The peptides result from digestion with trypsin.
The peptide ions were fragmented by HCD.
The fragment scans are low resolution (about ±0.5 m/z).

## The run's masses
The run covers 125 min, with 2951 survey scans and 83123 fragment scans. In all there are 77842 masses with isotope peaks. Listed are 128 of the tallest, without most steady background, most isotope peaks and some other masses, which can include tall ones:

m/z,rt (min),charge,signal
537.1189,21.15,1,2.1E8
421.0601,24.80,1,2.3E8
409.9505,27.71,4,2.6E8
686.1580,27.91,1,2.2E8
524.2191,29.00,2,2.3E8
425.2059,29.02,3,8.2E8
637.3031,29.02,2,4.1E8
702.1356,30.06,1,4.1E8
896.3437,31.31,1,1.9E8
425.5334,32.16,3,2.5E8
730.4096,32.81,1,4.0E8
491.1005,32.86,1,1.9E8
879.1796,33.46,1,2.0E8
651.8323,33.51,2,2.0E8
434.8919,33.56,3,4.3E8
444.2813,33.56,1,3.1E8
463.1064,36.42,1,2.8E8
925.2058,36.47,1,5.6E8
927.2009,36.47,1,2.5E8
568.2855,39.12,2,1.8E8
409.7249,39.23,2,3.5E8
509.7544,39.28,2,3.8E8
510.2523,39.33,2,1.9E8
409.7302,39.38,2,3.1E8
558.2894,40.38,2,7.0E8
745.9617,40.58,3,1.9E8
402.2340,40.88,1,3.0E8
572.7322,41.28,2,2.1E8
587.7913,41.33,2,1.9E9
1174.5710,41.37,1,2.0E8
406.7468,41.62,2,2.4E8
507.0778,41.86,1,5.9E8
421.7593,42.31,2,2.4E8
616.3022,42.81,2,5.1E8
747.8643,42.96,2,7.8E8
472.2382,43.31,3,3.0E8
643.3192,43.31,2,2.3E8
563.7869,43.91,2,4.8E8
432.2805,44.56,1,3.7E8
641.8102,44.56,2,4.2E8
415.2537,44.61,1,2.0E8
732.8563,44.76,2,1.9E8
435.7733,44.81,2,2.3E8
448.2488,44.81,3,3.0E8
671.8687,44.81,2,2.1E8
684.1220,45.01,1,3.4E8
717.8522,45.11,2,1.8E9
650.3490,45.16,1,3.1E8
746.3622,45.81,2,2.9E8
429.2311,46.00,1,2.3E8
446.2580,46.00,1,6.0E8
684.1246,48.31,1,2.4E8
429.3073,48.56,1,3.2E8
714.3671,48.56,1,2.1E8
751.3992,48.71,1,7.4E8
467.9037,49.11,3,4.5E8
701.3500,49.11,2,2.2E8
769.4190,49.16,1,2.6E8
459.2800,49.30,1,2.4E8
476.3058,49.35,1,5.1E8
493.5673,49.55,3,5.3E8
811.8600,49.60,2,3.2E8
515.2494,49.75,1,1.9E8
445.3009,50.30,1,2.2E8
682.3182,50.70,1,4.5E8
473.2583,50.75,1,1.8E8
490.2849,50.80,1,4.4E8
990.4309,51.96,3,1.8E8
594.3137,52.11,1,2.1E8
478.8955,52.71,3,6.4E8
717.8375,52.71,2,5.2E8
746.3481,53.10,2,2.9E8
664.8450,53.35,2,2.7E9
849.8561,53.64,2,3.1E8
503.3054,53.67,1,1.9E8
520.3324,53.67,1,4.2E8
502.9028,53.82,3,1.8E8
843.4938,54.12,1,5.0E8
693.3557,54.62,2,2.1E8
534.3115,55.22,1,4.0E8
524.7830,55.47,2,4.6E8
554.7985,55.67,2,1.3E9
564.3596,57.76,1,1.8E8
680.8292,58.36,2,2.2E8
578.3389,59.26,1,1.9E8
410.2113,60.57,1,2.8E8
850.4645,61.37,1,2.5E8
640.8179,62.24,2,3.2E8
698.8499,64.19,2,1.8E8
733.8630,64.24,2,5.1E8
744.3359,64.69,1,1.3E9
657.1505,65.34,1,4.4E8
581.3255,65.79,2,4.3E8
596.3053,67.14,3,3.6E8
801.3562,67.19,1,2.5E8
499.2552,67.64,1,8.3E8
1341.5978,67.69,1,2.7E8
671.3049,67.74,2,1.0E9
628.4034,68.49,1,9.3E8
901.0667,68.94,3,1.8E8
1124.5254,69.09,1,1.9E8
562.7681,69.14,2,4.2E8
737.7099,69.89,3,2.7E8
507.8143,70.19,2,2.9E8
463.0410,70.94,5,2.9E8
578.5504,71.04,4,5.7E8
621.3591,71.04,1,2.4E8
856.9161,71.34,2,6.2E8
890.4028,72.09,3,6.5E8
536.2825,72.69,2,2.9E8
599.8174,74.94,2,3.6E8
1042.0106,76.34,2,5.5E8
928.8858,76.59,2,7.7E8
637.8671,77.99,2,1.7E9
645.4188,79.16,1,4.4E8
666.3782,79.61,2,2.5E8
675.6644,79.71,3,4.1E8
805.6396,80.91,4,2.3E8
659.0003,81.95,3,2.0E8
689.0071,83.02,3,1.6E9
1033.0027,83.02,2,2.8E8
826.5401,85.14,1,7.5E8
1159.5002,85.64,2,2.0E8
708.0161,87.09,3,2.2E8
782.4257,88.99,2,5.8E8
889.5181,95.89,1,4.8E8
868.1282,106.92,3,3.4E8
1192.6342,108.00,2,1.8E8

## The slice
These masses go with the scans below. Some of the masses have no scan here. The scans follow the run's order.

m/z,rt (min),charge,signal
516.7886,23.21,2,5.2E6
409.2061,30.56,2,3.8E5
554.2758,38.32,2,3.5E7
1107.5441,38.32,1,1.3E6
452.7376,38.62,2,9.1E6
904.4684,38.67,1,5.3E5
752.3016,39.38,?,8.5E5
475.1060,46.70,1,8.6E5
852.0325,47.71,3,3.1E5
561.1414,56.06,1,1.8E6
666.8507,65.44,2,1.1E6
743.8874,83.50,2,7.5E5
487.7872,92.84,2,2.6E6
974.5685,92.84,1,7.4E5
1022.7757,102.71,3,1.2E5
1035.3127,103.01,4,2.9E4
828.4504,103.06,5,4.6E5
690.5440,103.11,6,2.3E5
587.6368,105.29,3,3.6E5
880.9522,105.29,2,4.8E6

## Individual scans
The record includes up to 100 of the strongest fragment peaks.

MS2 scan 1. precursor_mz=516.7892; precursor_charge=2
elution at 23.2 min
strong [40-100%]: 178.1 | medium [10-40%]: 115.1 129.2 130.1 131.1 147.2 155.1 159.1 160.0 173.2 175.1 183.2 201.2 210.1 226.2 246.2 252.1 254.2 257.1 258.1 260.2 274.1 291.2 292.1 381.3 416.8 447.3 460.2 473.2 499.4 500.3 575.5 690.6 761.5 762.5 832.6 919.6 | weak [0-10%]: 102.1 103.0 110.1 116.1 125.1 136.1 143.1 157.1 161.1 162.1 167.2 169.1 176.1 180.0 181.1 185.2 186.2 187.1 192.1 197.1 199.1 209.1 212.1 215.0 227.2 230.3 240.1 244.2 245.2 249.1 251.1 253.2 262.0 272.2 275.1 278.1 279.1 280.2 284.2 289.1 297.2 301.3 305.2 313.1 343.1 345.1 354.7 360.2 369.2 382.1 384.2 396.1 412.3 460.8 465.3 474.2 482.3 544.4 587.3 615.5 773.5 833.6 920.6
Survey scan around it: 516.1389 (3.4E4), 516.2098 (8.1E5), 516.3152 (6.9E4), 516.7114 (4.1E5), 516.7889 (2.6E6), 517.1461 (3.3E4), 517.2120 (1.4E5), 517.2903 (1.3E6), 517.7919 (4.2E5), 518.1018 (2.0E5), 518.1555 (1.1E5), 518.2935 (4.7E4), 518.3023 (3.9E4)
Interpreted peaks:
147.2,y1 +K
246.2,y2 +V
447.3,y4 +SN
575.5,y5 +K
690.6,y6 +D
761.5,y7 +A
381.3,y7(2+)
832.6,y8 +A
416.8,y8(2+)
919.6,y9 +S
201.2,b2 +LS
272.2,b3 +A
129.2,y1-18
183.2,b2-18
254.2,b3-18
173.2,a2
244.2,a3
762.5,y7+i
833.6,y8+i
920.6,y9+i
Assignment: LSAADKSNVK - 99%

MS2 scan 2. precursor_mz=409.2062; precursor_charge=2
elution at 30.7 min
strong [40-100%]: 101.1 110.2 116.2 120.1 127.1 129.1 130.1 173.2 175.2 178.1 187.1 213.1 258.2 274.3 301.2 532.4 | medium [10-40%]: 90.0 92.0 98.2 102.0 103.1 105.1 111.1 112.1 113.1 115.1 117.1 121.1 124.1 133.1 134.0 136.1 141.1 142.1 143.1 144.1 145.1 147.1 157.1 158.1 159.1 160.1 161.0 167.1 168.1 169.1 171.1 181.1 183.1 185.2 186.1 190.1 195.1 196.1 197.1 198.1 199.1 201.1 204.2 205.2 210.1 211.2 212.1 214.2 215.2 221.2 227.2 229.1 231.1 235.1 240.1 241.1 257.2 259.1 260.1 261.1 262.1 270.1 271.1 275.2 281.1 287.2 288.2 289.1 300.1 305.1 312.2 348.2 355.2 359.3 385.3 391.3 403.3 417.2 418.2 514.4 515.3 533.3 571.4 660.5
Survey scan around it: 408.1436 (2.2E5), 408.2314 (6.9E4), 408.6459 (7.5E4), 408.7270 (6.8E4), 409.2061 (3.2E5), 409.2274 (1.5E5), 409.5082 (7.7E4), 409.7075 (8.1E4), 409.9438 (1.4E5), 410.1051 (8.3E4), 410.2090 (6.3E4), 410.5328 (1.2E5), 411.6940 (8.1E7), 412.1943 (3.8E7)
Interpreted peaks:
175.2,y1 +R
173.2,b2 +DG
417.2,b4 +DE
157.1,y1-18
145.1,a2
270.1,b3-18 or y2-18
Assignment: DGDEILR - 45%; DAVEEVR - 25%

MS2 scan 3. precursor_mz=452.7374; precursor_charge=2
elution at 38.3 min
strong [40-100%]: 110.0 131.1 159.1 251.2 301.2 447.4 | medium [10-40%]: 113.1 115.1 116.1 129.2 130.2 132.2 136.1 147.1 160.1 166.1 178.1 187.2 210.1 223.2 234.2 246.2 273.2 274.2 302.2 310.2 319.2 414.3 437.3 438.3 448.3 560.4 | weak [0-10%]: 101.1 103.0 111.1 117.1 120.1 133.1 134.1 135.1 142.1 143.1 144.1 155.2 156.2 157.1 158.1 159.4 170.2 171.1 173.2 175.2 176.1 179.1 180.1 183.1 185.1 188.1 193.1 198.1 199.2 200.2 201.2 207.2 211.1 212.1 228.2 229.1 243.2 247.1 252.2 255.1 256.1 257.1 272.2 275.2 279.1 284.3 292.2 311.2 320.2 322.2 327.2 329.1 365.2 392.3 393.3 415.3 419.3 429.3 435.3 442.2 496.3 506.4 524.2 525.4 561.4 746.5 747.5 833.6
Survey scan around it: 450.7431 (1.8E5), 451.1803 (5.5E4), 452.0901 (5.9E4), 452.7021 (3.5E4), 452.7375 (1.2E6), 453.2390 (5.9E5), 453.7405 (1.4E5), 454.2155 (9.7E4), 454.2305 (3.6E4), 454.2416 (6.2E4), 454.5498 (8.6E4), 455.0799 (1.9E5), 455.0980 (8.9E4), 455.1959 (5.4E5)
Interpreted peaks:
147.1,y1 +K
310.2,y2 +Y
447.4,y3 +H
560.4,y4 +I
746.5,y5 +W
129.2,y1-18
130.2,y1-17
292.2,y2-18
429.3,y3-18
327.2,b3-18
131.1,a2
110.0,Imm-H
136.1,Imm-Y
448.3,y3+i
561.4,y4+i
Assignment: ASWIHYK - 99%

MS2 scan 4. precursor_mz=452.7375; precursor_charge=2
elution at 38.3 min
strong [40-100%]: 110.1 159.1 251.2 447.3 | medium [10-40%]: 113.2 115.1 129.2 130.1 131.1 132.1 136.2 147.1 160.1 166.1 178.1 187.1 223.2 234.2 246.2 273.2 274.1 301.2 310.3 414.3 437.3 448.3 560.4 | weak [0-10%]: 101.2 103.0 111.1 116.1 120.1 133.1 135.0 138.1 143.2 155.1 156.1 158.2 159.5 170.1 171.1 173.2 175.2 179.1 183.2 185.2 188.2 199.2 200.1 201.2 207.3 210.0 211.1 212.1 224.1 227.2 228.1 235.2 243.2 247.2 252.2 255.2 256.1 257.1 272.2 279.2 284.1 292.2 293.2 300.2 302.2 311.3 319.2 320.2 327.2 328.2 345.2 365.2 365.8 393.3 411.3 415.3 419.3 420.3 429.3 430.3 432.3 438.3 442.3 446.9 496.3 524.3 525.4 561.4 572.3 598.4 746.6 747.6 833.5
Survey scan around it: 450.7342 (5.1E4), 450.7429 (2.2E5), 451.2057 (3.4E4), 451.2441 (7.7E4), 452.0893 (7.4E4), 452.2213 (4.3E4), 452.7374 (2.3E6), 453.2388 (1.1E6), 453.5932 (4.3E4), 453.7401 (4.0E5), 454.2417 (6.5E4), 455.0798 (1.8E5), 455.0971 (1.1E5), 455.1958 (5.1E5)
The same precursor as scan 3 and at about the same time. Shared peaks include scan 3's y1, y2, y3, y4 and y5.
Interpreted peaks:
147.1,y1 +K
310.3,y2 +Y
447.3,y3 +H
560.4,y4 +I
746.6,y5 +W
833.5,y6 +S
345.2,b3 +ASW
129.2,y1-18
130.1,y1-17
292.2,y2-18
429.3,y3-18
327.2,b3-18
131.1,a2
110.1,Imm-H
136.2,Imm-Y
448.3,y3+i
561.4,y4+i
Assignment: ASWIHYK - 99%

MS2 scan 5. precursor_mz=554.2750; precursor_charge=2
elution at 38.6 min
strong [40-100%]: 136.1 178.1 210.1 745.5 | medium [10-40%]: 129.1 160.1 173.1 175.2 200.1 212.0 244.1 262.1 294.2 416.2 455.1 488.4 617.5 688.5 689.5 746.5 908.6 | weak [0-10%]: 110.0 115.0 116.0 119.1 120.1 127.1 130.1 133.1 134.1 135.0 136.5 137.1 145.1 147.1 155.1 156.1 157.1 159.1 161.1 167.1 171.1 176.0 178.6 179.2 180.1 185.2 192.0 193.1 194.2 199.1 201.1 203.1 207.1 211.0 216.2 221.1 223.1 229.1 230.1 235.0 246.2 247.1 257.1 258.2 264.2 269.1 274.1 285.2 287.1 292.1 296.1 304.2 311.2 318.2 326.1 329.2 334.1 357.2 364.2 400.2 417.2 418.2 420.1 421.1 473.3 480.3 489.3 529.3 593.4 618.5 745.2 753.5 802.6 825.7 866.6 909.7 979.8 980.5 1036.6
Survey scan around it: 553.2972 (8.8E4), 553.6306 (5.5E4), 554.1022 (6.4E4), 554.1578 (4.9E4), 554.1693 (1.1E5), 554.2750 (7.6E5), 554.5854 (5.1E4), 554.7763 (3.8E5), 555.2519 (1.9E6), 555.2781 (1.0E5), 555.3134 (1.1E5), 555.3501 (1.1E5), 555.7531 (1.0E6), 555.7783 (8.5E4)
Interpreted peaks:
175.2,y1 +R
304.2,y2 +E
488.4,y4 +AL
617.5,y5 +E
688.5,y6 +A
745.5,y7 +G
908.6,y8 +Y
455.1,y8(2+)
1036.6,y10 +GA
129.1,b2 +AG
200.1,b3 +A
473.3,b6-18
136.1,Imm-Y
489.3,y4+i
618.5,y5+i
746.5,y7+i
909.7,y8+i
Assignment: AGAYGAEALER - 99%

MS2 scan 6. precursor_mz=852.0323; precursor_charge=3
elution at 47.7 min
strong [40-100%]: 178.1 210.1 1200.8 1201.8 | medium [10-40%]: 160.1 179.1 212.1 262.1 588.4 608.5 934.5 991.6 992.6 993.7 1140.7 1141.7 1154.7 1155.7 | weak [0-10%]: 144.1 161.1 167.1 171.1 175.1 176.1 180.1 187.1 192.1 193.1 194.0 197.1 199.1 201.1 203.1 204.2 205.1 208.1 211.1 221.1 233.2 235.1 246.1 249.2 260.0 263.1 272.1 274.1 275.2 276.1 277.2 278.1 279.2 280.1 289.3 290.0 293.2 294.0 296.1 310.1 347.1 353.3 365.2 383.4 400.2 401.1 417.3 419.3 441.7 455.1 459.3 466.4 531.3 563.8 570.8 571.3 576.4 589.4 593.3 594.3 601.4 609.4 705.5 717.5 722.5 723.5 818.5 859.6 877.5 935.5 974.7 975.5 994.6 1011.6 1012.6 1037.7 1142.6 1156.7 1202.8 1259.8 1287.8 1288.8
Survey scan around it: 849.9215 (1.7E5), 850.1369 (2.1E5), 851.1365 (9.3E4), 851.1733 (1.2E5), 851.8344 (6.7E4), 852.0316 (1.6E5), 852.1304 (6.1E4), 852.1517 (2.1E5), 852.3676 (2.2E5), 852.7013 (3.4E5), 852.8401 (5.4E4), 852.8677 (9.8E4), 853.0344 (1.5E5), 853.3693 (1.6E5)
Interpreted peaks:
289.3,y2 +NR
417.3,y3 +Q
588.4,y5 +GN
717.5,y6 +E
877.5,y7 +C[Carbamidomethyl]
934.5,y8 +G
991.6,y9 +G
1154.7,y10 +Y
365.2,b3 +NIH
466.4,b4 +T
594.3,b5 +Q
722.5,b6 +Q
1011.6,b8 +C[Carbamidomethyl]E
1140.7,b9 +E
1287.8,b10 +F
576.4,b5-18
589.4,y5+i
723.5,b6+i
935.5,y8+i
992.6,y9+i
1141.7,b9+i
1155.7,y10+i
1288.8,b10+i
Assignment: NIHTQQC[Carbamidomethyl]EEFIYGGC[Carbamidomethyl]EGNQNR - 99%

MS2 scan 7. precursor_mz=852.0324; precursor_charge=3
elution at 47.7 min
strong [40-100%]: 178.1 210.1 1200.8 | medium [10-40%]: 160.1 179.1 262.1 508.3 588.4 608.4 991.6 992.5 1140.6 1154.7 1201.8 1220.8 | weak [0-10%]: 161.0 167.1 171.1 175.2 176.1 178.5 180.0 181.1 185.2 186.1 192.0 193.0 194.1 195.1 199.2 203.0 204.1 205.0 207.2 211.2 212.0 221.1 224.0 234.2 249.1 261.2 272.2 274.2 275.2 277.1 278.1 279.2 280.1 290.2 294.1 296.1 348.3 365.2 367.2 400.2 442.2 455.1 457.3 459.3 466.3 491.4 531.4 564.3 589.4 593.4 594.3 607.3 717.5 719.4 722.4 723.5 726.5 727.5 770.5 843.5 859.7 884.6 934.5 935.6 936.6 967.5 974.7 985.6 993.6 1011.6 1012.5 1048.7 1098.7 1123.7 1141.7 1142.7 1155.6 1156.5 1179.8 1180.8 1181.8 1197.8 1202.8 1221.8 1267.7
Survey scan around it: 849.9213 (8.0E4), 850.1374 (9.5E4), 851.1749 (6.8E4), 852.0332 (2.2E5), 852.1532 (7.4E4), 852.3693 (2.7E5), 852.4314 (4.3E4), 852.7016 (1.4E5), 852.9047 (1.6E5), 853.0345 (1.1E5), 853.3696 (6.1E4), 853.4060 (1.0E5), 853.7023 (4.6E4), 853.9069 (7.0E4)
Same precursor as scan 6 and at about the same time. Shared peaks include scan 6's b6, b8, b9, y5, y6, y8, y9 and y10.
Interpreted peaks:
175.2,y1 +R
531.4,y4 +NQN
588.4,y5 +G
717.5,y6 +E
934.5,y8 +GC[Carbamidomethyl]
991.6,y9 +G
1154.7,y10 +Y
1267.7,y11 +I
1220.8,y20(2+)
365.2,b3 +NIH
466.3,b4 +T
722.4,b6 +QQ
1011.6,b8 +C[Carbamidomethyl]E
1140.6,b9 +E
210.1,b2-18
589.4,y5+i
992.5,y9+i
1141.7,b9+i
1155.6,y10+i
Assignment: NIHTQQC[Carbamidomethyl]EEFIYGGC[Carbamidomethyl]EGNQNR - 99%

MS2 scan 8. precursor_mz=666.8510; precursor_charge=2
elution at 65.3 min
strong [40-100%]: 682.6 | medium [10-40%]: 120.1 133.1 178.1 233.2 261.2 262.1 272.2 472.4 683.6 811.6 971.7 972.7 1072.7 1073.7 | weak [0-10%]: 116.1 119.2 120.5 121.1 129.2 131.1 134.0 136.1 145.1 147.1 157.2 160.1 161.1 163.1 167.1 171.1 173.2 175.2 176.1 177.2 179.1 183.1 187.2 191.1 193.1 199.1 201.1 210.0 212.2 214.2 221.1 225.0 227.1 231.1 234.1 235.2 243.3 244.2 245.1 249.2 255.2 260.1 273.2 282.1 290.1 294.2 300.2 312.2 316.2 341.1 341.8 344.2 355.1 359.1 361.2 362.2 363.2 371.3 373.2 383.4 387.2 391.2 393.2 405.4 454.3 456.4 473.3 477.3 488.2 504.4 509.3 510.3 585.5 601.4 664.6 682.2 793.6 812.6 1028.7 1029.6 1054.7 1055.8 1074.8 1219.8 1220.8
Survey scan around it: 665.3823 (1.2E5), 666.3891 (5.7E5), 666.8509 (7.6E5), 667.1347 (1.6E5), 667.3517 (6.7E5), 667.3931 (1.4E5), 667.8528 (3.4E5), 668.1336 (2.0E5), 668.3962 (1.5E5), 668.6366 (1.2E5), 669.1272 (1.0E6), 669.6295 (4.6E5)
Interpreted peaks:
175.2,y1 +R
272.2,y2 +P
371.3,y3 +V
472.4,y4 +T
585.5,y5 +I
682.6,y6 +P
811.6,y7 +E
971.7,y8 +C[Carbamidomethyl]
1072.7,y9 +T
1219.8,y10 +F
261.2,b2 +LF
362.2,b3 +T
157.2,y1-18
255.2,y2-17
664.6,y6-18
793.6,y7-18
1054.7,y9-18
344.2,b3-18
233.2,a2
120.1,Imm-F
473.3,y4+i
683.6,y6+i
812.6,y7+i
972.7,y8+i
1073.7,y9+i
1220.8,y10+i
Assignment: LFTC[Carbamidomethyl]EPITVPR - 99%

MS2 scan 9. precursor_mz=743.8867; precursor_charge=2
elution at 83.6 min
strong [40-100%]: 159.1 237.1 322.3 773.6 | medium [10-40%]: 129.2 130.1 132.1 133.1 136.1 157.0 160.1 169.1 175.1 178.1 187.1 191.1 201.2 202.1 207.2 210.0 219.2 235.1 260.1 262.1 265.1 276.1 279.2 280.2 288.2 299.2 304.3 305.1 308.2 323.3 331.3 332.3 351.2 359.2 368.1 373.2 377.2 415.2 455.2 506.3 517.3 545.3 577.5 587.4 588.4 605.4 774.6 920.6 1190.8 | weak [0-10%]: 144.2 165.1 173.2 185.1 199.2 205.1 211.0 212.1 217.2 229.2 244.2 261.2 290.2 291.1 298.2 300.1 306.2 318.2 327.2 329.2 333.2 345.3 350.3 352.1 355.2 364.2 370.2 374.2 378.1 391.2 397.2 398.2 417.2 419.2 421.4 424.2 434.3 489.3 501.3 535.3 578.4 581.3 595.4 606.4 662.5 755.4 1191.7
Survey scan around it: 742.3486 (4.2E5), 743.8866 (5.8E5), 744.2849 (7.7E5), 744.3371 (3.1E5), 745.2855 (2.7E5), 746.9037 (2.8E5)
Interpreted peaks:
132.1,y1 +L
279.2,y2 +F
185.1,b2 +AL
322.3,b3 +H
419.2,b4 +P
506.3,b5 +S
605.4,b6 +V
773.6,b8 +PA
920.6,b9 +F
304.3,b3-18
587.4,b6-18
755.4,b8-18
1190.8,b13-18
391.2,a4
577.5,a6
588.4,b6-18+i
606.4,b6+i
774.6,b8+i
1191.7,b13-18+i
Assignment: ALHPSVPAFGGSSFL - 99%

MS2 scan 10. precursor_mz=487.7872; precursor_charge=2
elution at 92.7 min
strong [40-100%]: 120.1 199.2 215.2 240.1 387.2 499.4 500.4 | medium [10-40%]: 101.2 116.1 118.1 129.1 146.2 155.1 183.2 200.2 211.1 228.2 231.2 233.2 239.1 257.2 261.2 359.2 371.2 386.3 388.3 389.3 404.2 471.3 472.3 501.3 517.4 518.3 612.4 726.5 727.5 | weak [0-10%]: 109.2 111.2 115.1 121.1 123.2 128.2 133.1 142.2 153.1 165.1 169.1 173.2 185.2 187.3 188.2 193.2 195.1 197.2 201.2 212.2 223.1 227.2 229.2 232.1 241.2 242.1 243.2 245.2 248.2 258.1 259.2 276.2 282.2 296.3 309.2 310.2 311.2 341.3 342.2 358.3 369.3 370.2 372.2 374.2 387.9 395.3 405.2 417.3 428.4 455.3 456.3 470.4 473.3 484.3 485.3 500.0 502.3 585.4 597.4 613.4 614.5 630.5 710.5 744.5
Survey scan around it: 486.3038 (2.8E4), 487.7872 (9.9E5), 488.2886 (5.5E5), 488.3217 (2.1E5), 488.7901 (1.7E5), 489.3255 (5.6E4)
Interpreted peaks:
118.1,y1 +V
231.2,y2 +L
257.2,b2 +QQ
404.2,b3 +F
517.4,b4 +L
630.5,b5 +I
239.1,b2-18
240.1,b2-17
386.3,b3-18
387.2,b3-17
612.4,b5-18
101.2,a1
120.1,Imm-F
405.2,b3+i
518.3,b4+i
Assignment: QQFLINLV - 99%

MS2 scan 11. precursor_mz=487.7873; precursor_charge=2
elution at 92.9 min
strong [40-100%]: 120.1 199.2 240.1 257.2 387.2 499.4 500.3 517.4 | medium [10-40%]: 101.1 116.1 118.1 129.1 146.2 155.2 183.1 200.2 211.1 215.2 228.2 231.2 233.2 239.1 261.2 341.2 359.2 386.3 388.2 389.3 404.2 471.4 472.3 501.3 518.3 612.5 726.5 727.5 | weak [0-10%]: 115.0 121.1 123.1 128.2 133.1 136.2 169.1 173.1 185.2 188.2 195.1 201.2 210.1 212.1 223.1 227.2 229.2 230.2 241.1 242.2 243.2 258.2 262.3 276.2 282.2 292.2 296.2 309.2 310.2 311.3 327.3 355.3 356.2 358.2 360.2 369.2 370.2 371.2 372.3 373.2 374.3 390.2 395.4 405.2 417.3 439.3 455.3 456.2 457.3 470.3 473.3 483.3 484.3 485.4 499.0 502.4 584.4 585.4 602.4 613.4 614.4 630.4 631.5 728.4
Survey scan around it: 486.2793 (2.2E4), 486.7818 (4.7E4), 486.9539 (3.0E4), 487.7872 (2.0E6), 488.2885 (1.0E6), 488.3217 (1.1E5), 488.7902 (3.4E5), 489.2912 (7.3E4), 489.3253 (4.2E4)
The same precursor as scan 10 and at about the same time. Shared peaks include scan 10's b2, b3, b4, b5, y1 and y2.
Interpreted peaks:
118.1,y1 +V
231.2,y2 +L
257.2,b2 +QQ
404.2,b3 +F
517.4,b4 +L
630.4,b5 +I
239.1,b2-18
240.1,b2-17
386.3,b3-18
387.2,b3-17
499.4,b4-18
612.5,b5-18
726.5,b6-18
101.1,a1
120.1,Imm-F
388.2,b3-17+i
405.2,b3+i
518.3,b4+i
Assignment: QQFLINLV - 99%

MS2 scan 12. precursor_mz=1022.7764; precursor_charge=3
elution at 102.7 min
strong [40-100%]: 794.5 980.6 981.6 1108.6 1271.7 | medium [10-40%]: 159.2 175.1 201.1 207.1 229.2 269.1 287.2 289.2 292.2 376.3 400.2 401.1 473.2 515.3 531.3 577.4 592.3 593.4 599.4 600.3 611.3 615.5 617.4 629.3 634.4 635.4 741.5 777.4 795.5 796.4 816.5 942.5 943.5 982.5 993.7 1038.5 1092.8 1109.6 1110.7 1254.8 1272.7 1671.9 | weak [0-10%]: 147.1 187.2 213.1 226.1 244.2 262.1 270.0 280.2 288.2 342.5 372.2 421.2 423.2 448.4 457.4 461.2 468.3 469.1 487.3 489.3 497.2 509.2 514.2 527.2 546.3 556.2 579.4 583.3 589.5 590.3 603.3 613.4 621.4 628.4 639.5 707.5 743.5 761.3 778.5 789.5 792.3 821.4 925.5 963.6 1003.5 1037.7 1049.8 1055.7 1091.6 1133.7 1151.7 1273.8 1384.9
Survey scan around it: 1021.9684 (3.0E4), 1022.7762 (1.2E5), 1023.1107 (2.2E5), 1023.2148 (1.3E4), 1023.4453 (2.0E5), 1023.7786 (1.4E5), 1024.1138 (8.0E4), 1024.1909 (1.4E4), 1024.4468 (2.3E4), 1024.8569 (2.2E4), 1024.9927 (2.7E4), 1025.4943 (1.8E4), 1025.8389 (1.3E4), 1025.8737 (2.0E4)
Interpreted peaks:
376.3,y3 +SNR
577.4,y5 +SN
634.4,y6 +G
794.5,y7 +C[Carbamidomethyl]
980.6,y8 +W
1108.6,y9 +Q
1271.7,y10 +Y
1384.9,y11 +I
942.5,b8
1055.7,b9 +I
963.6,y8-17
1091.6,y9-17
925.5,b8-17
1038.5,b9-17
1151.7,b10-17
175.1,y1 or b3(2+)
289.2,y2 or y5(2+)
617.4,b6-18 or y6-17
777.4,b7-18 or y7-17
159.2,Imm-W
981.6,y8+i
1109.6,y9+i
1272.7,y10+i
Assignment: SFNNGDC[Carbamidomethyl]FILDLGNDIYQWC[Carbamidomethyl]GSNSNR - 99%

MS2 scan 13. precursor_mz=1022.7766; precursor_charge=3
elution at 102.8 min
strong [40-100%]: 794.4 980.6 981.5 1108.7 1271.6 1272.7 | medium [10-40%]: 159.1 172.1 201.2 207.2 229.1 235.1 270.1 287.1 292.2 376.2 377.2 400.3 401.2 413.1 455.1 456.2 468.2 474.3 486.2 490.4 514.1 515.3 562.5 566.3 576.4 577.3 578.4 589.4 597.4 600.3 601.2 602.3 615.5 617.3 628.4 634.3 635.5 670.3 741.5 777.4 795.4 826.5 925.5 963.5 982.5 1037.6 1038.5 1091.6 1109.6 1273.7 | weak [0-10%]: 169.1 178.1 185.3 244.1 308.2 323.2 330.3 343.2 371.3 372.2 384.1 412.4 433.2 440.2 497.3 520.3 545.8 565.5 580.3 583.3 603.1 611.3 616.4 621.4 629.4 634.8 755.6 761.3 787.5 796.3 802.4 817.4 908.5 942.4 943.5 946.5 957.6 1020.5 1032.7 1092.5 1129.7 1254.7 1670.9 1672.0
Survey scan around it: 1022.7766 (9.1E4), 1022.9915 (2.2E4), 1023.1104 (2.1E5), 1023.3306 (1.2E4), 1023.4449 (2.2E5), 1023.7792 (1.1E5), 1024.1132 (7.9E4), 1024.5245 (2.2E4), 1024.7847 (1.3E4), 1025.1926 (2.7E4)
Same precursor as scan 12 and at about the same time. Shared peaks include scan 12's b8, y3, y5, y6, y7, y8, y9 and y10.
Interpreted peaks:
376.2,y3 +SNR
490.4,y4 +N
577.3,y5 +S
634.3,y6 +G
794.4,y7 +C[Carbamidomethyl]
980.6,y8 +W
1108.7,y9 +Q
1271.6,y10 +Y
1670.9,y14
235.1,b2 +SF
520.3,b5 +NNG
942.4,b8 +DC[Carbamidomethyl]F
963.5,y8-17
545.8,y9-18(2+)
1254.7,y10-17
925.5,b8-17
207.2,a2
617.3,b6-18 or y6-17
777.4,b7-18 or y7-17
159.1,Imm-W
981.5,y8+i
1109.6,y9+i
1272.7,y10+i
1672.0,y14+i
Assignment: SFNNGDC[Carbamidomethyl]FILDLGNDIYQWC[Carbamidomethyl]GSNSNR - 99%

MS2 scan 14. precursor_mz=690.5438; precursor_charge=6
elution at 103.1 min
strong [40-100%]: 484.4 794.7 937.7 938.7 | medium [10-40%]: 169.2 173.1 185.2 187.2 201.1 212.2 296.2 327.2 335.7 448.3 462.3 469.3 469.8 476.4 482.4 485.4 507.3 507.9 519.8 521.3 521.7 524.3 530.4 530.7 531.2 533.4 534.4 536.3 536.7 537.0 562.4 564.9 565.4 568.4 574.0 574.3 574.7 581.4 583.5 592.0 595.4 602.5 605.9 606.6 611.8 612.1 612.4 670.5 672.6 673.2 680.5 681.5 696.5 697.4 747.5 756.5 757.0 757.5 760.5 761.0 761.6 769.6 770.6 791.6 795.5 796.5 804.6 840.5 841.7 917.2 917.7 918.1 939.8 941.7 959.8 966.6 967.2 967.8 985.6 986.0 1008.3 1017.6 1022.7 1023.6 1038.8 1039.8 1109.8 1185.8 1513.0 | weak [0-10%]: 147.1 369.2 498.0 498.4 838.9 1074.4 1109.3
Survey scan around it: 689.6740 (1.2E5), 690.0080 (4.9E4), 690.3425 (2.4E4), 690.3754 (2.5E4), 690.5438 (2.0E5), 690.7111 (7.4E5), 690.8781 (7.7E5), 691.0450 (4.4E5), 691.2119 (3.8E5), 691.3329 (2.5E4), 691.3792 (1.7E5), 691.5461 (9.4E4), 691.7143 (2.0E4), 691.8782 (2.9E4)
Interpreted peaks:
147.1,y1 +K
462.3,y4 +SLD
533.4,y5 +A
670.5,y6 +H
769.6,y7 +V
840.5,y8 +A
937.7,y9 +P
1038.8,y10 +T
1185.8,y11 +F
756.5,y14(2+) +PND
185.2,b3(2+) +LRV
484.4,b4 +D
581.4,b5 +P
680.5,b6 +V
794.7,b7 +N
941.7,b8 +F
592.0,b10(2+) +KL
917.2,b16(2+)
1109.3,b20(2+)
485.4,b4+i
534.4,y5+i
681.5,b6+i
770.6,y7+i
841.7,y8+i
938.7,y9+i
1039.8,y10+i
Assignment: LRVDPVNFKLLSHSLLVTLAC[Carbamidomethyl]HLPNDFTPAVHASLDK - 99%

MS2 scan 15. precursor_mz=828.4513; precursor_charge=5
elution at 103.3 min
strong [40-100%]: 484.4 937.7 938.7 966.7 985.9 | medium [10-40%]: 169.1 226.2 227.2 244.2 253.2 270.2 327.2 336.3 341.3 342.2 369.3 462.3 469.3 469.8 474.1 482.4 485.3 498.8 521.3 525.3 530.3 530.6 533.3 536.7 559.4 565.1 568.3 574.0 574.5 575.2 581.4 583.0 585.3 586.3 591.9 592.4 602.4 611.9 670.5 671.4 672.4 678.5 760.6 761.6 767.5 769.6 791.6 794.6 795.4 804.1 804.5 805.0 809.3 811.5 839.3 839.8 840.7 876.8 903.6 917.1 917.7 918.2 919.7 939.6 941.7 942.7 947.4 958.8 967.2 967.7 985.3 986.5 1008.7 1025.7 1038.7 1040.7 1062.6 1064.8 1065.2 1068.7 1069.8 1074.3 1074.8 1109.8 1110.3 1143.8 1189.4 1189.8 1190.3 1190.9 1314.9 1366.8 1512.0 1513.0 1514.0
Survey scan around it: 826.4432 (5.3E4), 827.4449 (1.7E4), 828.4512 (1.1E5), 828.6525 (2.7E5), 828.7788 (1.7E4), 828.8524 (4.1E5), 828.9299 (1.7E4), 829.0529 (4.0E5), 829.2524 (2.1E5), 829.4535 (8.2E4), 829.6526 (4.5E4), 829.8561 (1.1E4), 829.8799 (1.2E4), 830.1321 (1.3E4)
The same neutral mass as scan 14, in a different charge state and at about the same time. Shared peaks include scan 14's b8, y4, y5, y6, y7, y8, y9 and y10.
Interpreted peaks:
462.3,y4
533.3,y5 +A
670.5,y6 +H
769.6,y7 +V
840.7,y8 +A
937.7,y9 +P
1038.7,y10 +T
1512.0,y14
484.4,b4
794.6,b7 +PVN
941.7,b8 +F
760.6,b13(2+)
804.1,b14(2+) +S
966.7,b17(2+) +LLV
1189.4,b21(2+)
919.7,y9-18 or y25(3+)
485.3,b4+i
671.4,y6+i
938.7,y9+i
942.7,b8+i
Assignment: LRVDPVNFKLLSHSLLVTLAC[Carbamidomethyl]HLPNDFTPAVHASLDK - 99%

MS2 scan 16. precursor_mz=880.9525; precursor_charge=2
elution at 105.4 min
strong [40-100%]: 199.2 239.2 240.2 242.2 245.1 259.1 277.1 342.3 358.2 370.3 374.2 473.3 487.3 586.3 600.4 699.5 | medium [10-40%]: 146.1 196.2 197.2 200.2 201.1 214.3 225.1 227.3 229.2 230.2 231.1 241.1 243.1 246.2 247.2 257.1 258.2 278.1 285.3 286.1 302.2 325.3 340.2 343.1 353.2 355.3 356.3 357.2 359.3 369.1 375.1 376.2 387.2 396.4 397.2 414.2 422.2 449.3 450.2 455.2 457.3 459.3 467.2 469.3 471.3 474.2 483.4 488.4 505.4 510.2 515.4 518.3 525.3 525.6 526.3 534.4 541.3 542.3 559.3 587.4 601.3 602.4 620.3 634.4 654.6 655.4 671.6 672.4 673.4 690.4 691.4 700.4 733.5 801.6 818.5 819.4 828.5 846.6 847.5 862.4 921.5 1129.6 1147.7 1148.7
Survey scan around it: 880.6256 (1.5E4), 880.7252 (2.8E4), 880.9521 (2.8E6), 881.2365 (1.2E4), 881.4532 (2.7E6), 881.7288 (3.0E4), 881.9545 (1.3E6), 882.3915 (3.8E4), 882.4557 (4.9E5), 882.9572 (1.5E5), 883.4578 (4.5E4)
Interpreted peaks:
245.1,y2 +LL
227.3,b2 +IL
342.3,b3 +D
471.3,b4 +E
600.4,b5 +E
699.5,b6 +V
1147.7,b10
355.3,y3-18
483.4,y4-18
828.5,b7-18
1129.6,b10-18
199.2,a2
601.3,b5+i
700.4,b6+i
Assignment: ILDEEVFEGDIQQLL - 90%

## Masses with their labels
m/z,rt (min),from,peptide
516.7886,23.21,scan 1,LSAADKSNVK
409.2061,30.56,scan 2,DGDEILR (only a guess)
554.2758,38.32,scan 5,AGAYGAEALER
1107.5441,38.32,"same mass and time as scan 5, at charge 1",AGAYGAEALER
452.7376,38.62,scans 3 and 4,ASWIHYK
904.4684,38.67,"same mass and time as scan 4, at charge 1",ASWIHYK
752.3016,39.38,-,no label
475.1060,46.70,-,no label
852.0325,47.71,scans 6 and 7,NIHTQQC[Carbamidomethyl]EEFIYGGC[Carbamidomethyl]EGNQNR
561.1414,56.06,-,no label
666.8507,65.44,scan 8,LFTC[Carbamidomethyl]EPITVPR
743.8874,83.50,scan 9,ALHPSVPAFGGSSFL
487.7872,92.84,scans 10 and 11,QQFLINLV
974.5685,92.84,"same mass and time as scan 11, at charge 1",QQFLINLV
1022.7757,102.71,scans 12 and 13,SFNNGDC[Carbamidomethyl]FILDLGNDIYQWC[Carbamidomethyl]GSNSNR
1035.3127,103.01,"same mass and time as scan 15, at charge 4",LRVDPVNFKLLSHSLLVTLAC[Carbamidomethyl]HLPNDFTPAVHASLDK
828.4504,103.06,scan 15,LRVDPVNFKLLSHSLLVTLAC[Carbamidomethyl]HLPNDFTPAVHASLDK
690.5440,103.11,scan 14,LRVDPVNFKLLSHSLLVTLAC[Carbamidomethyl]HLPNDFTPAVHASLDK
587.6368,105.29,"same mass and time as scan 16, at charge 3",ILDEEVFEGDIQQLL
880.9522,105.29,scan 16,ILDEEVFEGDIQQLL